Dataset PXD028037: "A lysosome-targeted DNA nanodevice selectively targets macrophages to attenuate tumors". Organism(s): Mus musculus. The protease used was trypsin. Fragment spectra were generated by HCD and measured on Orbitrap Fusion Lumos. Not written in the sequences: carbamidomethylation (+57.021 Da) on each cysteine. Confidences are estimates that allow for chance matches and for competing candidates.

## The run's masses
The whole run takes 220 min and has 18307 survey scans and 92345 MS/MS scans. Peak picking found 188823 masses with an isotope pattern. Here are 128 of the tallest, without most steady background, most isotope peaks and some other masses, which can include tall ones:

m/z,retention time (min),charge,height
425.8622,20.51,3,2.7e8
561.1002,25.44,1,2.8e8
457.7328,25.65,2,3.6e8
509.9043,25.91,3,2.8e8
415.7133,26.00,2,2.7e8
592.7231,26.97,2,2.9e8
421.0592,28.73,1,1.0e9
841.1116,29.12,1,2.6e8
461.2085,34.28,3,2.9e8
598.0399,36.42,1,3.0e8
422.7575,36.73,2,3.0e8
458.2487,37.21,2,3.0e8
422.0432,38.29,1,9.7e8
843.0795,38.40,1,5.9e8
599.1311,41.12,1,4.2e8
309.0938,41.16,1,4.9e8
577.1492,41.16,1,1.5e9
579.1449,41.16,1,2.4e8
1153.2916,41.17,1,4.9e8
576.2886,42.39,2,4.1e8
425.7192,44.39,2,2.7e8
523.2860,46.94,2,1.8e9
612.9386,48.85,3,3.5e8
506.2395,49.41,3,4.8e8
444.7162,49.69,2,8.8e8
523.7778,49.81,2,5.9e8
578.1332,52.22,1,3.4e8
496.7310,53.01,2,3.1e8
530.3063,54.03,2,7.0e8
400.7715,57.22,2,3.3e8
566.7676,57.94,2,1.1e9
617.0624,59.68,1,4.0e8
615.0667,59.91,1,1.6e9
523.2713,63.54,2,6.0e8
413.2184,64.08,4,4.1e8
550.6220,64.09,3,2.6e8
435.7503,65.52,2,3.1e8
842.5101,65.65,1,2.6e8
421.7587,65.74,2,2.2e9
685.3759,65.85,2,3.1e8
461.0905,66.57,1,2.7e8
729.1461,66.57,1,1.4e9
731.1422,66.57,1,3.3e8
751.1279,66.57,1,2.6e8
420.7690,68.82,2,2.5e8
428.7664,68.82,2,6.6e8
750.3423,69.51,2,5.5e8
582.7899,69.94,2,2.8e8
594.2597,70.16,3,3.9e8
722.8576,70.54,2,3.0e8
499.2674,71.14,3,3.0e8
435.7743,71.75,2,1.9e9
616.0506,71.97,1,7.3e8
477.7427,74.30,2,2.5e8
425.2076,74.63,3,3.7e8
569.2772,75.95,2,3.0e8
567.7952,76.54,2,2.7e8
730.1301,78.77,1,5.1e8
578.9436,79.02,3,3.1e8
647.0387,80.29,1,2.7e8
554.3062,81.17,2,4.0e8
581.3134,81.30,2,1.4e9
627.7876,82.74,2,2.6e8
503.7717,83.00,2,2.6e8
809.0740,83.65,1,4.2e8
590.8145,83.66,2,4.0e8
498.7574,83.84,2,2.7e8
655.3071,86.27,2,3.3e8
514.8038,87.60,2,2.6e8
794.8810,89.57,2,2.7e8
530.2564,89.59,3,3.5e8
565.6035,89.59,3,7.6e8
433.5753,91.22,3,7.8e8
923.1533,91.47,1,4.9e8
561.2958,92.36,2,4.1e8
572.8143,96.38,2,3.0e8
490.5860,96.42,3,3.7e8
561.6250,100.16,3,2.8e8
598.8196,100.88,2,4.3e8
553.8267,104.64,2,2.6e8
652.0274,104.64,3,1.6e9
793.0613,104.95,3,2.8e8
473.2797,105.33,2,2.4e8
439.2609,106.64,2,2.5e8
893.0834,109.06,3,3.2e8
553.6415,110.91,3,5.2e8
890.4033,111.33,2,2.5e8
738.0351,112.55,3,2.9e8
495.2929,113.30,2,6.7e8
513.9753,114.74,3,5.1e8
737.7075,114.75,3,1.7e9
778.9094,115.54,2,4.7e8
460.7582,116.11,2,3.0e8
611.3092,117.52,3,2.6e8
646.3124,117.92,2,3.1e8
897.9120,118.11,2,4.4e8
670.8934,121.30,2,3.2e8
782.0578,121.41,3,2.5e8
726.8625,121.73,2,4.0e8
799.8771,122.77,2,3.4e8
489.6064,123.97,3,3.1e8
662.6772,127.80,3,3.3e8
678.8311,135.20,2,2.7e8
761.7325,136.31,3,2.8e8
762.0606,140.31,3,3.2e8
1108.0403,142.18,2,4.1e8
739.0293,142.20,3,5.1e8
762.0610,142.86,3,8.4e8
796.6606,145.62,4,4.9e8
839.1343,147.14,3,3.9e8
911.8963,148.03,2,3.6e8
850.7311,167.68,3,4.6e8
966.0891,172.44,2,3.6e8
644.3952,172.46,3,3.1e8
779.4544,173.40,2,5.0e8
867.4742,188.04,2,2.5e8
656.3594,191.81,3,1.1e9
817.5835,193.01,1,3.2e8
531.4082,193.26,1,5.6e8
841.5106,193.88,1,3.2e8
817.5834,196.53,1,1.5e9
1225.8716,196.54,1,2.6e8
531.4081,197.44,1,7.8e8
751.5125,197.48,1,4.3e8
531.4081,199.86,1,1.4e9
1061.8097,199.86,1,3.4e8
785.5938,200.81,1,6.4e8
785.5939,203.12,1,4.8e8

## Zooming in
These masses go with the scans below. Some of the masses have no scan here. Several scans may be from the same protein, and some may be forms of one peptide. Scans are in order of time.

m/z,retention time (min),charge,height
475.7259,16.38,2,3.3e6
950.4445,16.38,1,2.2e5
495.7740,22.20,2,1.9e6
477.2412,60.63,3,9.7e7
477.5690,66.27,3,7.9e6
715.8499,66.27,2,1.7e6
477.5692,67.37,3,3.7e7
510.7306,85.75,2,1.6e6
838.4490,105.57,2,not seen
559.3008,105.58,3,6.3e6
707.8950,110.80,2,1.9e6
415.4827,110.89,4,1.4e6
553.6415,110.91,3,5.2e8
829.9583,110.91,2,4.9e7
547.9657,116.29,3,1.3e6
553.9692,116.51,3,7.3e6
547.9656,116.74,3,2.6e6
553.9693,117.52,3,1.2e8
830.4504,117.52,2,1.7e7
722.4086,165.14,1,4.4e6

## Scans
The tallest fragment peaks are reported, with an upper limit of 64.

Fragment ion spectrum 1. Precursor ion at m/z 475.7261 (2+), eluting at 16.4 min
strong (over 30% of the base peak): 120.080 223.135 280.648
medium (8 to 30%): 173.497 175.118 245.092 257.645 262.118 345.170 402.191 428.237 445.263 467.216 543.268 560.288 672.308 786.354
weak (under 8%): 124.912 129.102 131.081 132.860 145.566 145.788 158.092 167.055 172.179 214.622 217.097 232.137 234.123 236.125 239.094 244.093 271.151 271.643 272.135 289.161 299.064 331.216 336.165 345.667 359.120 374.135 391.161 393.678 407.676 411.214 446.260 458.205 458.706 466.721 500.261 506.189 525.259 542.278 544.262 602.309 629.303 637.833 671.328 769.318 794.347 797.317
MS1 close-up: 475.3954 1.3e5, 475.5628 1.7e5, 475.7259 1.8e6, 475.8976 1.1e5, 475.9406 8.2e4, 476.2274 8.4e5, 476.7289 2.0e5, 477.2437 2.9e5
Proposed sequence: FNEN(+0.98)NRR
Certainty: confident
Labelled peaks: 175.118: y1 | 331.216: y2 | 445.263: y3 | 560.288: y4 | 280.648: y4(2+) | 345.170: y5(2+) | 402.191: y6(2+) | 262.118: b2 | 391.161: b3 | 506.189: b4 | 158.092: y1-NH3 | 428.237: y3-NH3 | 542.278: y4-H2O | 543.268: y4-NH3 | 272.135: y4-NH3(2+) | 671.328: y5-H2O | 672.308: y5-NH3 | 336.165: y5-H2O(2+) | 786.354: y6-NH3 | 393.678: y6-NH3(2+) | 245.092: b2-NH3 | 374.135: b3-NH3 | 234.123: a2 | 466.721: prec-H2O(2+) | 467.216: prec-NH3(2+) | 244.093: internal-NE | 271.151: internal-NR | 359.120: internal-NEN(+0.98) | 120.080: immonium F

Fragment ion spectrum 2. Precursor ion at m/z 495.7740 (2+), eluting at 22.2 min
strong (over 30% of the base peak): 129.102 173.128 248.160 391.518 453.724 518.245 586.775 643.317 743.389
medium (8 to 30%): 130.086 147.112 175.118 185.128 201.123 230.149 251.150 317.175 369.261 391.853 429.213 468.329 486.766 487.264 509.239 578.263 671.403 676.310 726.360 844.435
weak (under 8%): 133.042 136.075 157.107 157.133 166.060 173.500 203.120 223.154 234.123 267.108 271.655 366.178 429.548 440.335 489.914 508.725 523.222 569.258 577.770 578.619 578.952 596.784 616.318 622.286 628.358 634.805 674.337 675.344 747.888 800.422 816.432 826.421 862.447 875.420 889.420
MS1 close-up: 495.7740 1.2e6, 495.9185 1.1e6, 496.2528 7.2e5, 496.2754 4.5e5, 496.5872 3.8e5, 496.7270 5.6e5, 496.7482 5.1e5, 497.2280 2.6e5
Proposed sequence: RVIVCN(+0.98)TK
Certainty: confident
Labelled peaks: 147.112: y1 | 248.160: y2 | 523.222: y4 | 622.286: y5 | 369.261: b3 | 468.329: b4 | 628.358: b5 | 743.389: b6 | 844.435: b7 | 129.102: y1-H2O | 130.086: y1-NH3 | 230.149: y2-H2O | 816.432: y7-H2O | 726.360: b6-NH3 | 826.421: b7-H2O | 440.335: a4 | 486.766: prec-H2O(2+) | 487.264: prec-NH3(2+) | 133.042: immonium C(cam)

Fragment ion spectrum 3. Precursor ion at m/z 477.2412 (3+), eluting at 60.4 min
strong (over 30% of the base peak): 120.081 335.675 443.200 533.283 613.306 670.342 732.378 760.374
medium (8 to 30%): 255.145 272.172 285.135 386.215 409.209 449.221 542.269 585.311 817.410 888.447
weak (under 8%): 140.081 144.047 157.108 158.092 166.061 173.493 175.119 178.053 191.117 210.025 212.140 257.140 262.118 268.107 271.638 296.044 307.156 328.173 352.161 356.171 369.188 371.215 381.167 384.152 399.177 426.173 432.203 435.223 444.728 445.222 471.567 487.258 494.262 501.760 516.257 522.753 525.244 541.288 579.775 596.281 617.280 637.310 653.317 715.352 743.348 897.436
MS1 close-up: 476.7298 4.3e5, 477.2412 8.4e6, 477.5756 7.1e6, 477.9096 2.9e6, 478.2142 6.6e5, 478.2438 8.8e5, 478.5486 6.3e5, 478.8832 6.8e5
Proposed sequence: RGNDVAFHFNPR
Certainty: confident
Labelled peaks: 175.119: y1 | 272.172: y2 | 386.215: y3 | 533.283: y4 | 670.342: y5 | 335.675: y5(2+) | 817.410: y6 | 409.209: y6(2+) | 888.447: y7 | 444.728: y7(2+) | 494.262: y8(2+) | 637.310: y11(2+) | 328.173: b3 | 443.200: b4 | 542.269: b5 | 271.638: b5(2+) | 613.306: b6 | 307.156: b6(2+) | 760.374: b7 | 897.436: b8 | 449.221: b8(2+) | 522.753: b9(2+) | 579.775: b10(2+) | 157.108: y1-H2O | 158.092: y1-NH3 | 255.145: y2-NH3 | 369.188: y3-NH3 | 516.257: y4-NH3 | 653.317: y5-NH3 | 426.173: b4-NH3 | 525.244: b5-NH3 | 596.281: b6-NH3 | 743.348: b7-NH3 | 585.311: a6 | 732.378: a7 | 471.567: prec-NH3(3+) | 257.140: internal-FH-CO | 262.118: internal-FN | 285.135: internal-FH | 356.171: internal-AFH | 399.177: internal-HFN | 432.203: internal-FHF | 120.081: immonium F

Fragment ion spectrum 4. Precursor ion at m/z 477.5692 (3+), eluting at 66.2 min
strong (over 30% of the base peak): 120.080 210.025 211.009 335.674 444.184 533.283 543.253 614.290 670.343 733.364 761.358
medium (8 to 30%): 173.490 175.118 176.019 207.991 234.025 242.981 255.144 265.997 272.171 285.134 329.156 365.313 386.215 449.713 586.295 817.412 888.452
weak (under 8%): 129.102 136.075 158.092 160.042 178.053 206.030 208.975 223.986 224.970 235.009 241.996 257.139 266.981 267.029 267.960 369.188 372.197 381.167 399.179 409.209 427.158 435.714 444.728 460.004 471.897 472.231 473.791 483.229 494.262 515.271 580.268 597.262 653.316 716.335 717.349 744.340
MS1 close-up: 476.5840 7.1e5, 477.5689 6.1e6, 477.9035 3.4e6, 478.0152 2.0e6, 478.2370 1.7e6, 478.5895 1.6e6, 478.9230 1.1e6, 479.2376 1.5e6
Against scan 3, this peptide measures about 0.98 Da heavier. The peaks in common include scan 3's y4, y5, y5(2+), y6, y6(2+), y7, y7(2+) and y8(2+). Moved by the same mass: that scan's b3 to 329.156, b4 to 444.184, b5 to 543.253, b6 to 614.290, b7 to 761.358.
Proposed sequence: RGN(+0.98)DVAFHFNPR
Certainty: fairly confident
Labelled peaks: 175.118: y1 | 272.171: y2 | 386.215: y3 | 533.283: y4 | 670.343: y5 | 335.674: y5(2+) | 817.412: y6 | 409.209: y6(2+) | 888.452: y7 | 444.728: y7(2+) | 494.262: y8(2+) | 329.156: b3 | 444.184: b4 | 543.253: b5 | 614.290: b6 | 761.358: b7 | 449.713: b8(2+) | 580.268: b10(2+) | 158.092: y1-NH3 | 255.144: y2-NH3 | 369.188: y3-NH3 | 515.271: y4-H2O | 653.316: y5-NH3 | 427.158: b4-NH3 | 597.262: b6-NH3 | 586.295: a6 | 733.364: a7 | 471.897: prec-NH3(3+) | 257.139: internal-FH-CO | 285.134: internal-FH | 399.179: internal-HFN | 120.080: immonium F | 472.231: prec-NH3(3+)+i

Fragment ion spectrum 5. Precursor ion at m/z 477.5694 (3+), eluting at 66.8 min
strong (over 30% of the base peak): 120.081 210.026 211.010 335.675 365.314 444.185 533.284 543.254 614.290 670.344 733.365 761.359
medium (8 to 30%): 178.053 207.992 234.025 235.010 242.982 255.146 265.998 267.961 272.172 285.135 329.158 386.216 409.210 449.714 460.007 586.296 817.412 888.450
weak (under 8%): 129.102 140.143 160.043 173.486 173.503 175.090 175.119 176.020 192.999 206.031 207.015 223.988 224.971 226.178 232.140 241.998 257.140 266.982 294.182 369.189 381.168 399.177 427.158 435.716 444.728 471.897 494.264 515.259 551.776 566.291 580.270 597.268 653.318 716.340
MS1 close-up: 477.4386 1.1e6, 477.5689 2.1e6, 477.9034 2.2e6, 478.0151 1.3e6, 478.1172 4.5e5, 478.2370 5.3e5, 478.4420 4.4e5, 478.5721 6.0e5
The same precursor as scan 4. Shared peaks include scan 4's y4, y5, y5(2+), y6, y6(2+), y7, y7(2+) and y8(2+).
Proposed sequence: RGN(+0.98)DVAFHFNPR
Certainty: confident
Labelled peaks: 175.119: y1 | 272.172: y2 | 386.216: y3 | 533.284: y4 | 670.344: y5 | 335.675: y5(2+) | 817.412: y6 | 409.210: y6(2+) | 888.450: y7 | 444.728: y7(2+) | 494.264: y8(2+) | 551.776: y9(2+) | 329.158: b3 | 444.185: b4 | 543.254: b5 | 614.290: b6 | 761.359: b7 | 449.714: b8(2+) | 580.270: b10(2+) | 255.146: y2-NH3 | 369.189: y3-NH3 | 653.318: y5-NH3 | 427.158: b4-NH3 | 597.268: b6-NH3 | 515.259: a5 | 586.296: a6 | 733.365: a7 | 471.897: prec-NH3(3+) | 257.140: internal-FH-CO | 285.135: internal-FH | 399.177: internal-HFN | 120.081: immonium F

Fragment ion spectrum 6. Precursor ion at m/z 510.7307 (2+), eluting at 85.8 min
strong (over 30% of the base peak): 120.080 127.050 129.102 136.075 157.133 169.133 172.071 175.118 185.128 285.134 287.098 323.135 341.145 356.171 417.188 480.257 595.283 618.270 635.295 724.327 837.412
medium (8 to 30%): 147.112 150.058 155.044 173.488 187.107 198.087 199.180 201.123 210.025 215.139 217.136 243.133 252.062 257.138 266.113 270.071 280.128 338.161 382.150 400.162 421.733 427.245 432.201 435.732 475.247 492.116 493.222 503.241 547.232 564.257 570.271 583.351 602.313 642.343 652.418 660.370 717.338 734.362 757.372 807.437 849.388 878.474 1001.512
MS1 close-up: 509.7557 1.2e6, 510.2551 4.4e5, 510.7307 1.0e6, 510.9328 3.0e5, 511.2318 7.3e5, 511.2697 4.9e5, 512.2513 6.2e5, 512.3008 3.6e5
Proposed sequence: GNDVAFHFN
Certainty: confident
Labelled peaks: 280.128: y2 | 417.188: y3 | 564.257: y4 | 635.295: y5 | 734.362: y6 | 849.388: y7 | 172.071: b2 | 287.098: b3 | 400.162: y3-NH3 | 547.232: y4-NH3 | 618.270: y5-NH3 | 717.338: y6-NH3 | 155.044: b2-NH3 | 270.071: b3-NH3 | 356.171: internal-AFH | 432.201: internal-FHF | 503.241: internal-AFHF | 120.080: immonium F

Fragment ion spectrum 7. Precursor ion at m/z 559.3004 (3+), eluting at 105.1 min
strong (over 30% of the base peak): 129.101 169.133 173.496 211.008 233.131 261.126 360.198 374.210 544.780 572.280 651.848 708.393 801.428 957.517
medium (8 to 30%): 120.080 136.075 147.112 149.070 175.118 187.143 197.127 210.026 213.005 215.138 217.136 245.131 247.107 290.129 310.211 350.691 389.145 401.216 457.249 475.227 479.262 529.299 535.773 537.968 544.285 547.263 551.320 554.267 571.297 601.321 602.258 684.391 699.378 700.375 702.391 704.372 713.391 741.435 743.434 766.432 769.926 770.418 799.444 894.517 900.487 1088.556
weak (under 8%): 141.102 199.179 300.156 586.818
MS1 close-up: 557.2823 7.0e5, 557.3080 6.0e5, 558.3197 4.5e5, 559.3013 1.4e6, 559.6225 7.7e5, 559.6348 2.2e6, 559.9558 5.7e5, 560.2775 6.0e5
Proposed sequence: M(+15.99)LITIMGTVKPN(+0.98)ANR
Certainty: fairly confident
Labelled peaks: 175.118: y1 | 360.198: y3 | 475.227: y4 | 572.280: y5 | 700.375: y6 | 350.691: y6(2+) | 799.444: y7 | 900.487: y8 | 957.517: y9 | 479.262: y9(2+) | 1088.556: y10 | 544.780: y10(2+) | 601.321: y11(2+) | 651.848: y12(2+) | 708.393: y13(2+) | 261.126: b2 | 374.210: b3 | 535.773: y10-H2O(2+) | 699.378: y13-H2O(2+) | 197.127: b2-CH4SO | 310.211: b3-CH4SO | 457.249: b4-H2O | 233.131: a2 | 537.968: prec-CH4SO(3+) | 187.143: internal-IT-CO | 215.138: internal-IT | 217.136: internal-IM-CO | 245.131: internal-IM

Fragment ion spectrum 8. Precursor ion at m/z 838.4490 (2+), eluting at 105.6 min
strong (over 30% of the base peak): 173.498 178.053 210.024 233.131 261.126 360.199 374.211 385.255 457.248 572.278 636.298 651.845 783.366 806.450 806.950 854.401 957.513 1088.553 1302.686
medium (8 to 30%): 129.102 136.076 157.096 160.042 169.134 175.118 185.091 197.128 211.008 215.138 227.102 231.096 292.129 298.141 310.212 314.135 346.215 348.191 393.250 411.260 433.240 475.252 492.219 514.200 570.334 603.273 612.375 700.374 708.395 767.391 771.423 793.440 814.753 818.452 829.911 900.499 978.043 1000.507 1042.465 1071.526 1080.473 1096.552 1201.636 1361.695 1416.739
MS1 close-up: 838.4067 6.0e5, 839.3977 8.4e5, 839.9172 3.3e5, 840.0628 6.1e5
Same neutral mass as scan 7, in a different charge state. Recurring here: that scan's y3, y5, y6, y8, y9, y10, y12(2+) and y13(2+).
Proposed sequence: M(+15.99)LITIMGTVKPN(+0.98)ANR
Certainty: confident
Labelled peaks: 175.118: y1 | 360.199: y3 | 572.278: y5 | 700.374: y6 | 900.499: y8 | 957.513: y9 | 1088.553: y10 | 1201.636: y11 | 1302.686: y12 | 651.845: y12(2+) | 708.395: y13(2+) | 261.126: b2 | 374.211: b3 | 475.252: b4 | 1071.526: y10-NH3 | 197.128: b2-CH4SO | 310.212: b3-CH4SO | 411.260: b4-CH4SO | 457.248: b4-H2O | 570.334: b5-H2O | 233.131: a2 | 346.215: a3 | 806.450: prec-CH4SO(2+) | 215.138: internal-IT | 806.950: prec-CH4SO(2+)+i

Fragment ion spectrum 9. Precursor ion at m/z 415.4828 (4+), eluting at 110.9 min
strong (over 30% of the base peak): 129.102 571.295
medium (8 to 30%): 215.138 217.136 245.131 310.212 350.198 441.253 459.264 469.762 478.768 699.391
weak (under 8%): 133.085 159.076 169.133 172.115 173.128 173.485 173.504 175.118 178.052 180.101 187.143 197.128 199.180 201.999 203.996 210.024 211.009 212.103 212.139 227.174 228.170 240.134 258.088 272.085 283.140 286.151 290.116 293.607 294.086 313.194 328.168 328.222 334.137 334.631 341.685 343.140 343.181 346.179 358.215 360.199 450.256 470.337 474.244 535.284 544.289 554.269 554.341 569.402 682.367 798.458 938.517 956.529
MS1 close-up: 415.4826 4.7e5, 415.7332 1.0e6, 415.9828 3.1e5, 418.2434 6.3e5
Proposed sequence: MLITIMGTVKPNANR
Certainty: confident
Labelled peaks: 175.118: y1 | 360.199: y3 | 474.244: y4 | 571.295: y5 | 286.151: y5(2+) | 699.391: y6 | 350.198: y6(2+) | 798.458: y7 | 450.256: y8(2+) | 956.529: y9 | 478.768: y9(2+) | 544.289: y10(2+) | 245.131: b2 | 358.215: b3 | 459.264: b4 | 554.269: y5-NH3 | 682.367: y6-NH3 | 341.685: y6-NH3(2+) | 938.517: y9-H2O | 469.762: y9-H2O(2+) | 535.284: y10-H2O(2+) | 441.253: b4-H2O | 554.341: b5-H2O | 217.136: a2 | 159.076: internal-GT | 187.143: internal-IT-CO | 197.128: internal-IT-H2O | 199.180: internal-LI-CO | 212.103: internal-PN | 215.138: internal-IT | 227.174: internal-LI | 228.170: internal-VK | 283.140: internal-PNA | 290.116: internal-MGT | 310.212: internal-LIT-H2O | 328.168: internal-TIM-H2O | 328.222: internal-LIT | 346.179: internal-TIM

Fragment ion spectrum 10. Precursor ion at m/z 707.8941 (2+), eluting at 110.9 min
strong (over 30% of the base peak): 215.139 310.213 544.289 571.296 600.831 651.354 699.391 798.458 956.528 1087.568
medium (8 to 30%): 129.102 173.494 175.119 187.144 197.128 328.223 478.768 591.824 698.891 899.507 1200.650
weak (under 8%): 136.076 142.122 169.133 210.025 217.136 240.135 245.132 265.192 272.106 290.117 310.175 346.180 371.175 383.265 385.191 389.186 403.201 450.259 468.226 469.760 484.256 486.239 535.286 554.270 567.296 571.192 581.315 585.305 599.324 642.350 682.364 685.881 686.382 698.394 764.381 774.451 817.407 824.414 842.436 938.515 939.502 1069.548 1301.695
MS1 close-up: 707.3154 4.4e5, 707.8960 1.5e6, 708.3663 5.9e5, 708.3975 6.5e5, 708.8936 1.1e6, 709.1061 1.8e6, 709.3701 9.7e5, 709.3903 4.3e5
Against scan 9, the neutral mass is about 244.13 Da lighter. Shared peaks include scan 9's y1, y5, y6, y7, y8(2+), y9, y9(2+) and y10(2+). Moved by the same mass: that scan's b4 to 215.139 (b2 here).
Proposed sequence: ITIMGTVKPNANR
Certainty: confident
Labelled peaks: 175.119: y1 | 571.296: y5 | 699.391: y6 | 798.458: y7 | 899.507: y8 | 450.259: y8(2+) | 956.528: y9 | 478.768: y9(2+) | 1087.568: y10 | 544.289: y10(2+) | 1200.650: y11 | 600.831: y11(2+) | 1301.695: y12 | 651.354: y12(2+) | 215.139: b2 | 328.223: b3 | 554.270: y5-NH3 | 682.364: y6-NH3 | 938.515: y9-H2O | 939.502: y9-NH3 | 469.760: y9-H2O(2+) | 1069.548: y10-H2O | 535.286: y10-H2O(2+) | 591.824: y11-H2O(2+) | 642.350: y12-H2O(2+) | 197.128: b2-H2O | 310.213: b3-H2O | 599.324: b6-H2O | 698.394: b7-H2O | 187.144: a2 | 698.891: prec-H2O(2+) | 217.136: internal-IM-CO | 245.132: internal-IM | 272.106: internal-MGT-H2O | 290.117: internal-MGT | 346.180: internal-TIM | 389.186: internal-MGTV | 403.201: internal-TIMG

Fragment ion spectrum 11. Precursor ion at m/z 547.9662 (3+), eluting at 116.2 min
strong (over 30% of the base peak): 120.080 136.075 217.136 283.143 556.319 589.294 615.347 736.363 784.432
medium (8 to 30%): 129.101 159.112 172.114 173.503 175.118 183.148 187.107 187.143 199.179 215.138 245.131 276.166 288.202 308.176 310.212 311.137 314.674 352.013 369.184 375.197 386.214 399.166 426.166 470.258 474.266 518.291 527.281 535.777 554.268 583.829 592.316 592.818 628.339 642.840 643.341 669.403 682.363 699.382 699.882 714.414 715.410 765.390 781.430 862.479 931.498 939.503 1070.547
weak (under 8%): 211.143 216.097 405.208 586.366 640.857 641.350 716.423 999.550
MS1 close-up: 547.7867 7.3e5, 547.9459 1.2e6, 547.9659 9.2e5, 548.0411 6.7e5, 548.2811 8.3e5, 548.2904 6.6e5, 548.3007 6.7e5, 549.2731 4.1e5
Proposed sequence: MLITIMGTVKPN(-17.03)ANR
Certainty: doubtful
Next best: MLITIMGTVKPNAN(-17.03)R (doubtful)
These differ only in where the modification sits.
Labelled peaks (best match): 175.118: y1 | 554.268: y5 | 682.363: y6 | 781.430: y7 | 939.503: y9 | 470.258: y9(2+) | 1070.547: y10 | 535.777: y10(2+) | 592.316: y11(2+) | 642.840: y12(2+) | 699.382: y13(2+) | 245.131: b2 | 217.136: a2 | 592.818: y11(2+)+i | 643.341: y12(2+)+i | 699.882: y13(2+)+i

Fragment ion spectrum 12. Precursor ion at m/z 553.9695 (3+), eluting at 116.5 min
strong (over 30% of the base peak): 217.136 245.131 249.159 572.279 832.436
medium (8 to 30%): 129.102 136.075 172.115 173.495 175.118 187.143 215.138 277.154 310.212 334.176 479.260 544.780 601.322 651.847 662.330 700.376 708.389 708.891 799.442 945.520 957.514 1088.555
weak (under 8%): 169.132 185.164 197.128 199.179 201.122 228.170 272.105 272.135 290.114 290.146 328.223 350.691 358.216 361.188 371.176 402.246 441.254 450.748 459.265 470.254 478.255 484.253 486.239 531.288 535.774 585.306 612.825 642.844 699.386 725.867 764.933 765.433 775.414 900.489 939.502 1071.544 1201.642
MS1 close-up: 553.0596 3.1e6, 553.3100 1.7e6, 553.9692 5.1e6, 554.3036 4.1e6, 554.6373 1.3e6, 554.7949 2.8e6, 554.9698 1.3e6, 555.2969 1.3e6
Compared with scan 9, this peptide measures about 0.98 Da heavier. Recurring here: that scan's b2, b3, b4 and y1. Moved by the same mass, divided by the ion's charge: that scan's y5 to 572.279, y6 to 700.376, y6(2+) to 350.691, y7 to 799.442, y8(2+) to 450.748.
Proposed sequence: MLITIMGTVKPNAN(+0.98)R
Certainty: fairly confident
Labelled peaks: 175.118: y1 | 290.146: y2 | 572.279: y5 | 700.376: y6 | 350.691: y6(2+) | 799.442: y7 | 900.489: y8 | 450.748: y8(2+) | 957.514: y9 | 479.260: y9(2+) | 1088.555: y10 | 544.780: y10(2+) | 1201.642: y11 | 601.322: y11(2+) | 651.847: y12(2+) | 708.389: y13(2+) | 764.933: y14(2+) | 245.131: b2 | 358.216: b3 | 459.265: b4 | 272.135: y2-H2O | 939.502: y9-H2O | 470.254: y9-H2O(2+) | 535.774: y10-H2O(2+) | 642.844: y12-H2O(2+) | 699.386: y13-H2O(2+) | 441.254: b4-H2O | 217.136: a2 | 187.143: internal-IT-CO | 197.128: internal-IT-H2O | 201.122: internal-TV | 215.138: internal-IT | 228.170: internal-VK | 310.212: internal-LIT-H2O | 328.223: internal-LIT | 708.891: y13(2+)+i | 765.433: y14(2+)+i

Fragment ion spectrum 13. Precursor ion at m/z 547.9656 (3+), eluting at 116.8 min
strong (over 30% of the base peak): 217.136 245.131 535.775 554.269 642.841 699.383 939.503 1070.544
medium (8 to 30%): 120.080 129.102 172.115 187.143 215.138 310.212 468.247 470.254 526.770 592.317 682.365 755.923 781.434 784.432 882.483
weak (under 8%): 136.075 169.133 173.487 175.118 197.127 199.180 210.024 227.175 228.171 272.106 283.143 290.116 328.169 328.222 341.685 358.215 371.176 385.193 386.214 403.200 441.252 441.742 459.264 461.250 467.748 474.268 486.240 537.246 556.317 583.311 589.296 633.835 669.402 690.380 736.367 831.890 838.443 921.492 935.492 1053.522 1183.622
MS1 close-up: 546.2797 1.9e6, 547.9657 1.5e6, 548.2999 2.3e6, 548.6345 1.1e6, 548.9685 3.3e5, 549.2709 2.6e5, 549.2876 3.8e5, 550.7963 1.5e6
Proposed sequence: MLITIMGTVKPNAN(-17.03)R
Certainty: doubtful
Next best: MLITIMGTVKPN(-17.03)ANR (doubtful)
These differ only in where the modification sits.
Labelled peaks (best match): 175.118: y1 | 554.269: y5 | 682.365: y6 | 341.685: y6(2+) | 781.434: y7 | 882.483: y8 | 441.742: y8(2+) | 939.503: y9 | 470.254: y9(2+) | 1070.544: y10 | 535.775: y10(2+) | 1183.622: y11 | 592.317: y11(2+) | 642.841: y12(2+) | 699.383: y13(2+) | 755.923: y14(2+) | 245.131: b2 | 358.215: b3 | 459.264: b4 | 537.246: y5-NH3 | 921.492: y9-H2O | 461.250: y9-H2O(2+) | 1053.522: y10-NH3 | 526.770: y10-H2O(2+) | 583.311: y11-H2O(2+) | 633.835: y12-H2O(2+) | 690.380: y13-H2O(2+) | 441.252: b4-H2O | 217.136: a2 | 187.143: internal-IT-CO | 197.127: internal-IT-H2O | 199.180: internal-LI-CO | 215.138: internal-IT | 227.175: internal-LI | 228.171: internal-VK | 272.106: internal-MGT-H2O | 290.116: internal-MGT | 310.212: internal-LIT-H2O | 328.222: internal-LIT | 403.200: internal-TIMG

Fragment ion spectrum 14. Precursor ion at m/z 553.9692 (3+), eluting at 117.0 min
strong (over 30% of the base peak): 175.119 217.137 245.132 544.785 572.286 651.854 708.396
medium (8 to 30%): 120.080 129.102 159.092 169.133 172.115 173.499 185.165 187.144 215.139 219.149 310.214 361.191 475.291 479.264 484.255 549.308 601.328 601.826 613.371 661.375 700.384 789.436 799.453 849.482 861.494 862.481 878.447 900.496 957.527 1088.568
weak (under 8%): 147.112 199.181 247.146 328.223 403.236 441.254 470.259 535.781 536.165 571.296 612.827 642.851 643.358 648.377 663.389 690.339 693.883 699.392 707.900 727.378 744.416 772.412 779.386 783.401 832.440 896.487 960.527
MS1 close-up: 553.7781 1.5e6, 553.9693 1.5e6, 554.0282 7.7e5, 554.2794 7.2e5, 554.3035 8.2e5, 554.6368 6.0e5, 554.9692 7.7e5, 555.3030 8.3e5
Same precursor as scan 12. Shared peaks include that scan's y8, y9, y9(2+), y10, y10(2+), y11(2+), y12(2+) and y13(2+).
Proposed sequence: MLITIMGTVKPNAN(+0.98)R
Certainty: fairly confident
Next best: MLITIMGTVKPN(+0.98)ANR (doubtful)
These differ only in where the modification sits.
Labelled peaks (best match): 175.119: y1 | 361.191: y3 | 572.286: y5 | 700.384: y6 | 799.453: y7 | 900.496: y8 | 957.527: y9 | 479.264: y9(2+) | 1088.568: y10 | 544.785: y10(2+) | 601.328: y11(2+) | 651.854: y12(2+) | 708.396: y13(2+) | 245.132: b2 | 960.527: b9 | 470.259: y9-H2O(2+) | 535.781: y10-H2O(2+) | 642.851: y12-H2O(2+) | 699.392: y13-H2O(2+) | 441.254: b4-H2O | 217.137: a2 | 187.144: internal-IT-CO | 215.139: internal-IT | 601.826: y11(2+)+i | 643.358: y12-H2O(2+)+i

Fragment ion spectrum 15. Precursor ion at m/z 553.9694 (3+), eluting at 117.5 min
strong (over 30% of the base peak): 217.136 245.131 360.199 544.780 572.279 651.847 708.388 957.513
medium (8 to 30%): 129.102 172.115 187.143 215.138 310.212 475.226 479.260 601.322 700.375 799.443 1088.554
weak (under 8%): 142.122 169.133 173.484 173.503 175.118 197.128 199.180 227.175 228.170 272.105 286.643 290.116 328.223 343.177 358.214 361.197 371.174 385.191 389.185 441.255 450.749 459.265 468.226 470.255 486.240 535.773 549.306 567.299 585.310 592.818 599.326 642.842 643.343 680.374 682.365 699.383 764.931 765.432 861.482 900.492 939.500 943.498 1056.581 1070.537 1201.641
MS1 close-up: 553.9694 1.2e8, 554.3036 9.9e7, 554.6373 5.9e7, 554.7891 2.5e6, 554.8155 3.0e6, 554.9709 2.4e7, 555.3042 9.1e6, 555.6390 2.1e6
Same precursor as scan 12. A modification may sit on another residue here, which would move the fragments between the two sites. Shared peaks include that scan's y9(2+), y10, y10(2+), y11, y11(2+), y12(2+), y13(2+) and y14(2+).
Proposed sequence: MLITIMGTVKPN(+0.98)ANR
Certainty: confident
Labelled peaks: 175.118: y1 | 360.199: y3 | 475.226: y4 | 572.279: y5 | 286.643: y5(2+) | 700.375: y6 | 799.443: y7 | 900.492: y8 | 450.749: y8(2+) | 957.513: y9 | 479.260: y9(2+) | 1088.554: y10 | 544.780: y10(2+) | 1201.641: y11 | 601.322: y11(2+) | 651.847: y12(2+) | 708.388: y13(2+) | 764.931: y14(2+) | 245.131: b2 | 358.214: b3 | 459.265: b4 | 939.500: y9-H2O | 470.255: y9-H2O(2+) | 1070.537: y10-H2O | 535.773: y10-H2O(2+) | 642.842: y12-H2O(2+) | 699.383: y13-H2O(2+) | 441.255: b4-H2O | 217.136: a2 | 187.143: internal-IT-CO | 197.128: internal-IT-H2O | 199.180: internal-LI-CO | 215.138: internal-IT | 227.175: internal-LI | 228.170: internal-VK | 272.105: internal-MGT-H2O | 290.116: internal-MGT | 310.212: internal-LIT-H2O | 328.223: internal-LIT | 389.185: internal-MGTV | 643.343: y12-H2O(2+)+i | 765.432: y14(2+)+i

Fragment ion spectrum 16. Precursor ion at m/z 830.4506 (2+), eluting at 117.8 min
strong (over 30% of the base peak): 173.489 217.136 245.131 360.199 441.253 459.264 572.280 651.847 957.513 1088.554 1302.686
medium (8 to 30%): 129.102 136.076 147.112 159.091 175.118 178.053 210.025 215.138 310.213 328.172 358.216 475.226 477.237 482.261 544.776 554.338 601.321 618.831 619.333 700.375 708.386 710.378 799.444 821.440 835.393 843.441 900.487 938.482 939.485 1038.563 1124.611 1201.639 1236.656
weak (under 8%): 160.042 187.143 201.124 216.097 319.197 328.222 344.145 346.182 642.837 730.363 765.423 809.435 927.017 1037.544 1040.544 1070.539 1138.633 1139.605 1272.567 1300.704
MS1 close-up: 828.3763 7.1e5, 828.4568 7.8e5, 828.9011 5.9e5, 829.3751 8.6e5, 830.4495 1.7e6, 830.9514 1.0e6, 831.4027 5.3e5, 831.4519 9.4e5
Same neutral mass as scan 12, in a different charge state. A modification may sit on another residue here, which would move the fragments between the two sites. Shared peaks include that scan's y8, y9, y10, y10(2+), y11, y11(2+), y12(2+) and y13(2+).
Proposed sequence: MLITIMGTVKPN(+0.98)ANR
Certainty: confident
Labelled peaks: 175.118: y1 | 360.199: y3 | 475.226: y4 | 572.280: y5 | 700.375: y6 | 799.444: y7 | 900.487: y8 | 957.513: y9 | 1088.554: y10 | 544.776: y10(2+) | 1201.639: y11 | 601.321: y11(2+) | 1302.686: y12 | 651.847: y12(2+) | 708.386: y13(2+) | 245.131: b2 | 358.216: b3 | 459.264: b4 | 1300.704: b12 | 1070.539: y10-H2O | 642.837: y12-H2O(2+) | 441.253: b4-H2O | 554.338: b5-H2O | 843.441: b8-H2O | 217.136: a2 | 821.440: prec-H2O(2+) | 187.143: internal-IT-CO | 201.124: internal-TV | 215.138: internal-IT | 310.213: internal-LIT-H2O | 328.172: internal-TIM-H2O | 328.222: internal-LIT | 346.182: internal-TIM

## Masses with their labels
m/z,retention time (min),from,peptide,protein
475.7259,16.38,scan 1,FNEN(+0.98)NRR,Lgals3
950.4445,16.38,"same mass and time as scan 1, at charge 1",FNEN(+0.98)NRR,Lgals3
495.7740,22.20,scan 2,RVIVCN(+0.98)TK,Lgals3
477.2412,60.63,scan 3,RGNDVAFHFNPR,Lgals3
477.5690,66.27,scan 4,RGN(+0.98)DVAFHFNPR,Lgals3
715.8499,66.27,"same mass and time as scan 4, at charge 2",RGN(+0.98)DVAFHFNPR,Lgals3
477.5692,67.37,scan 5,RGN(+0.98)DVAFHFNPR,Lgals3
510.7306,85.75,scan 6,GNDVAFHFN,Lgals3
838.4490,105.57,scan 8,M(+15.99)LITIMGTVKPN(+0.98)ANR,Lgals3
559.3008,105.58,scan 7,M(+15.99)LITIMGTVKPN(+0.98)ANR,Lgals3
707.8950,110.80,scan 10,ITIMGTVKPNANR,Lgals3
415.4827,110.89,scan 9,MLITIMGTVKPNANR,Lgals3
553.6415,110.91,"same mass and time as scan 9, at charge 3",MLITIMGTVKPNANR,Lgals3
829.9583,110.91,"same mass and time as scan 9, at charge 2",MLITIMGTVKPNANR,Lgals3
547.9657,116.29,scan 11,MLITIMGTVKPN(-17.03)ANR (only a guess),"Lgals3, if the peptide is right"
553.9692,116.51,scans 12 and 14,MLITIMGTVKPNAN(+0.98)R,Lgals3
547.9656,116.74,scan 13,MLITIMGTVKPNAN(-17.03)R (only a guess),"Lgals3, if the peptide is right"
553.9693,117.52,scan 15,MLITIMGTVKPN(+0.98)ANR,Lgals3
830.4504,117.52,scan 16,MLITIMGTVKPN(+0.98)ANR,Lgals3
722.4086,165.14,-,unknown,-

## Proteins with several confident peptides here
- Scans 1, 2, 3, 4, 5, 6, 7, 8, 9, 10, 12, 14, 15 and 16: 6 peptides of Galectin-3 (Lgals3, P16110). These scans cover residues 144-158 and 165-190 of its 264 residues. Scans 11 and 13 may belong here too.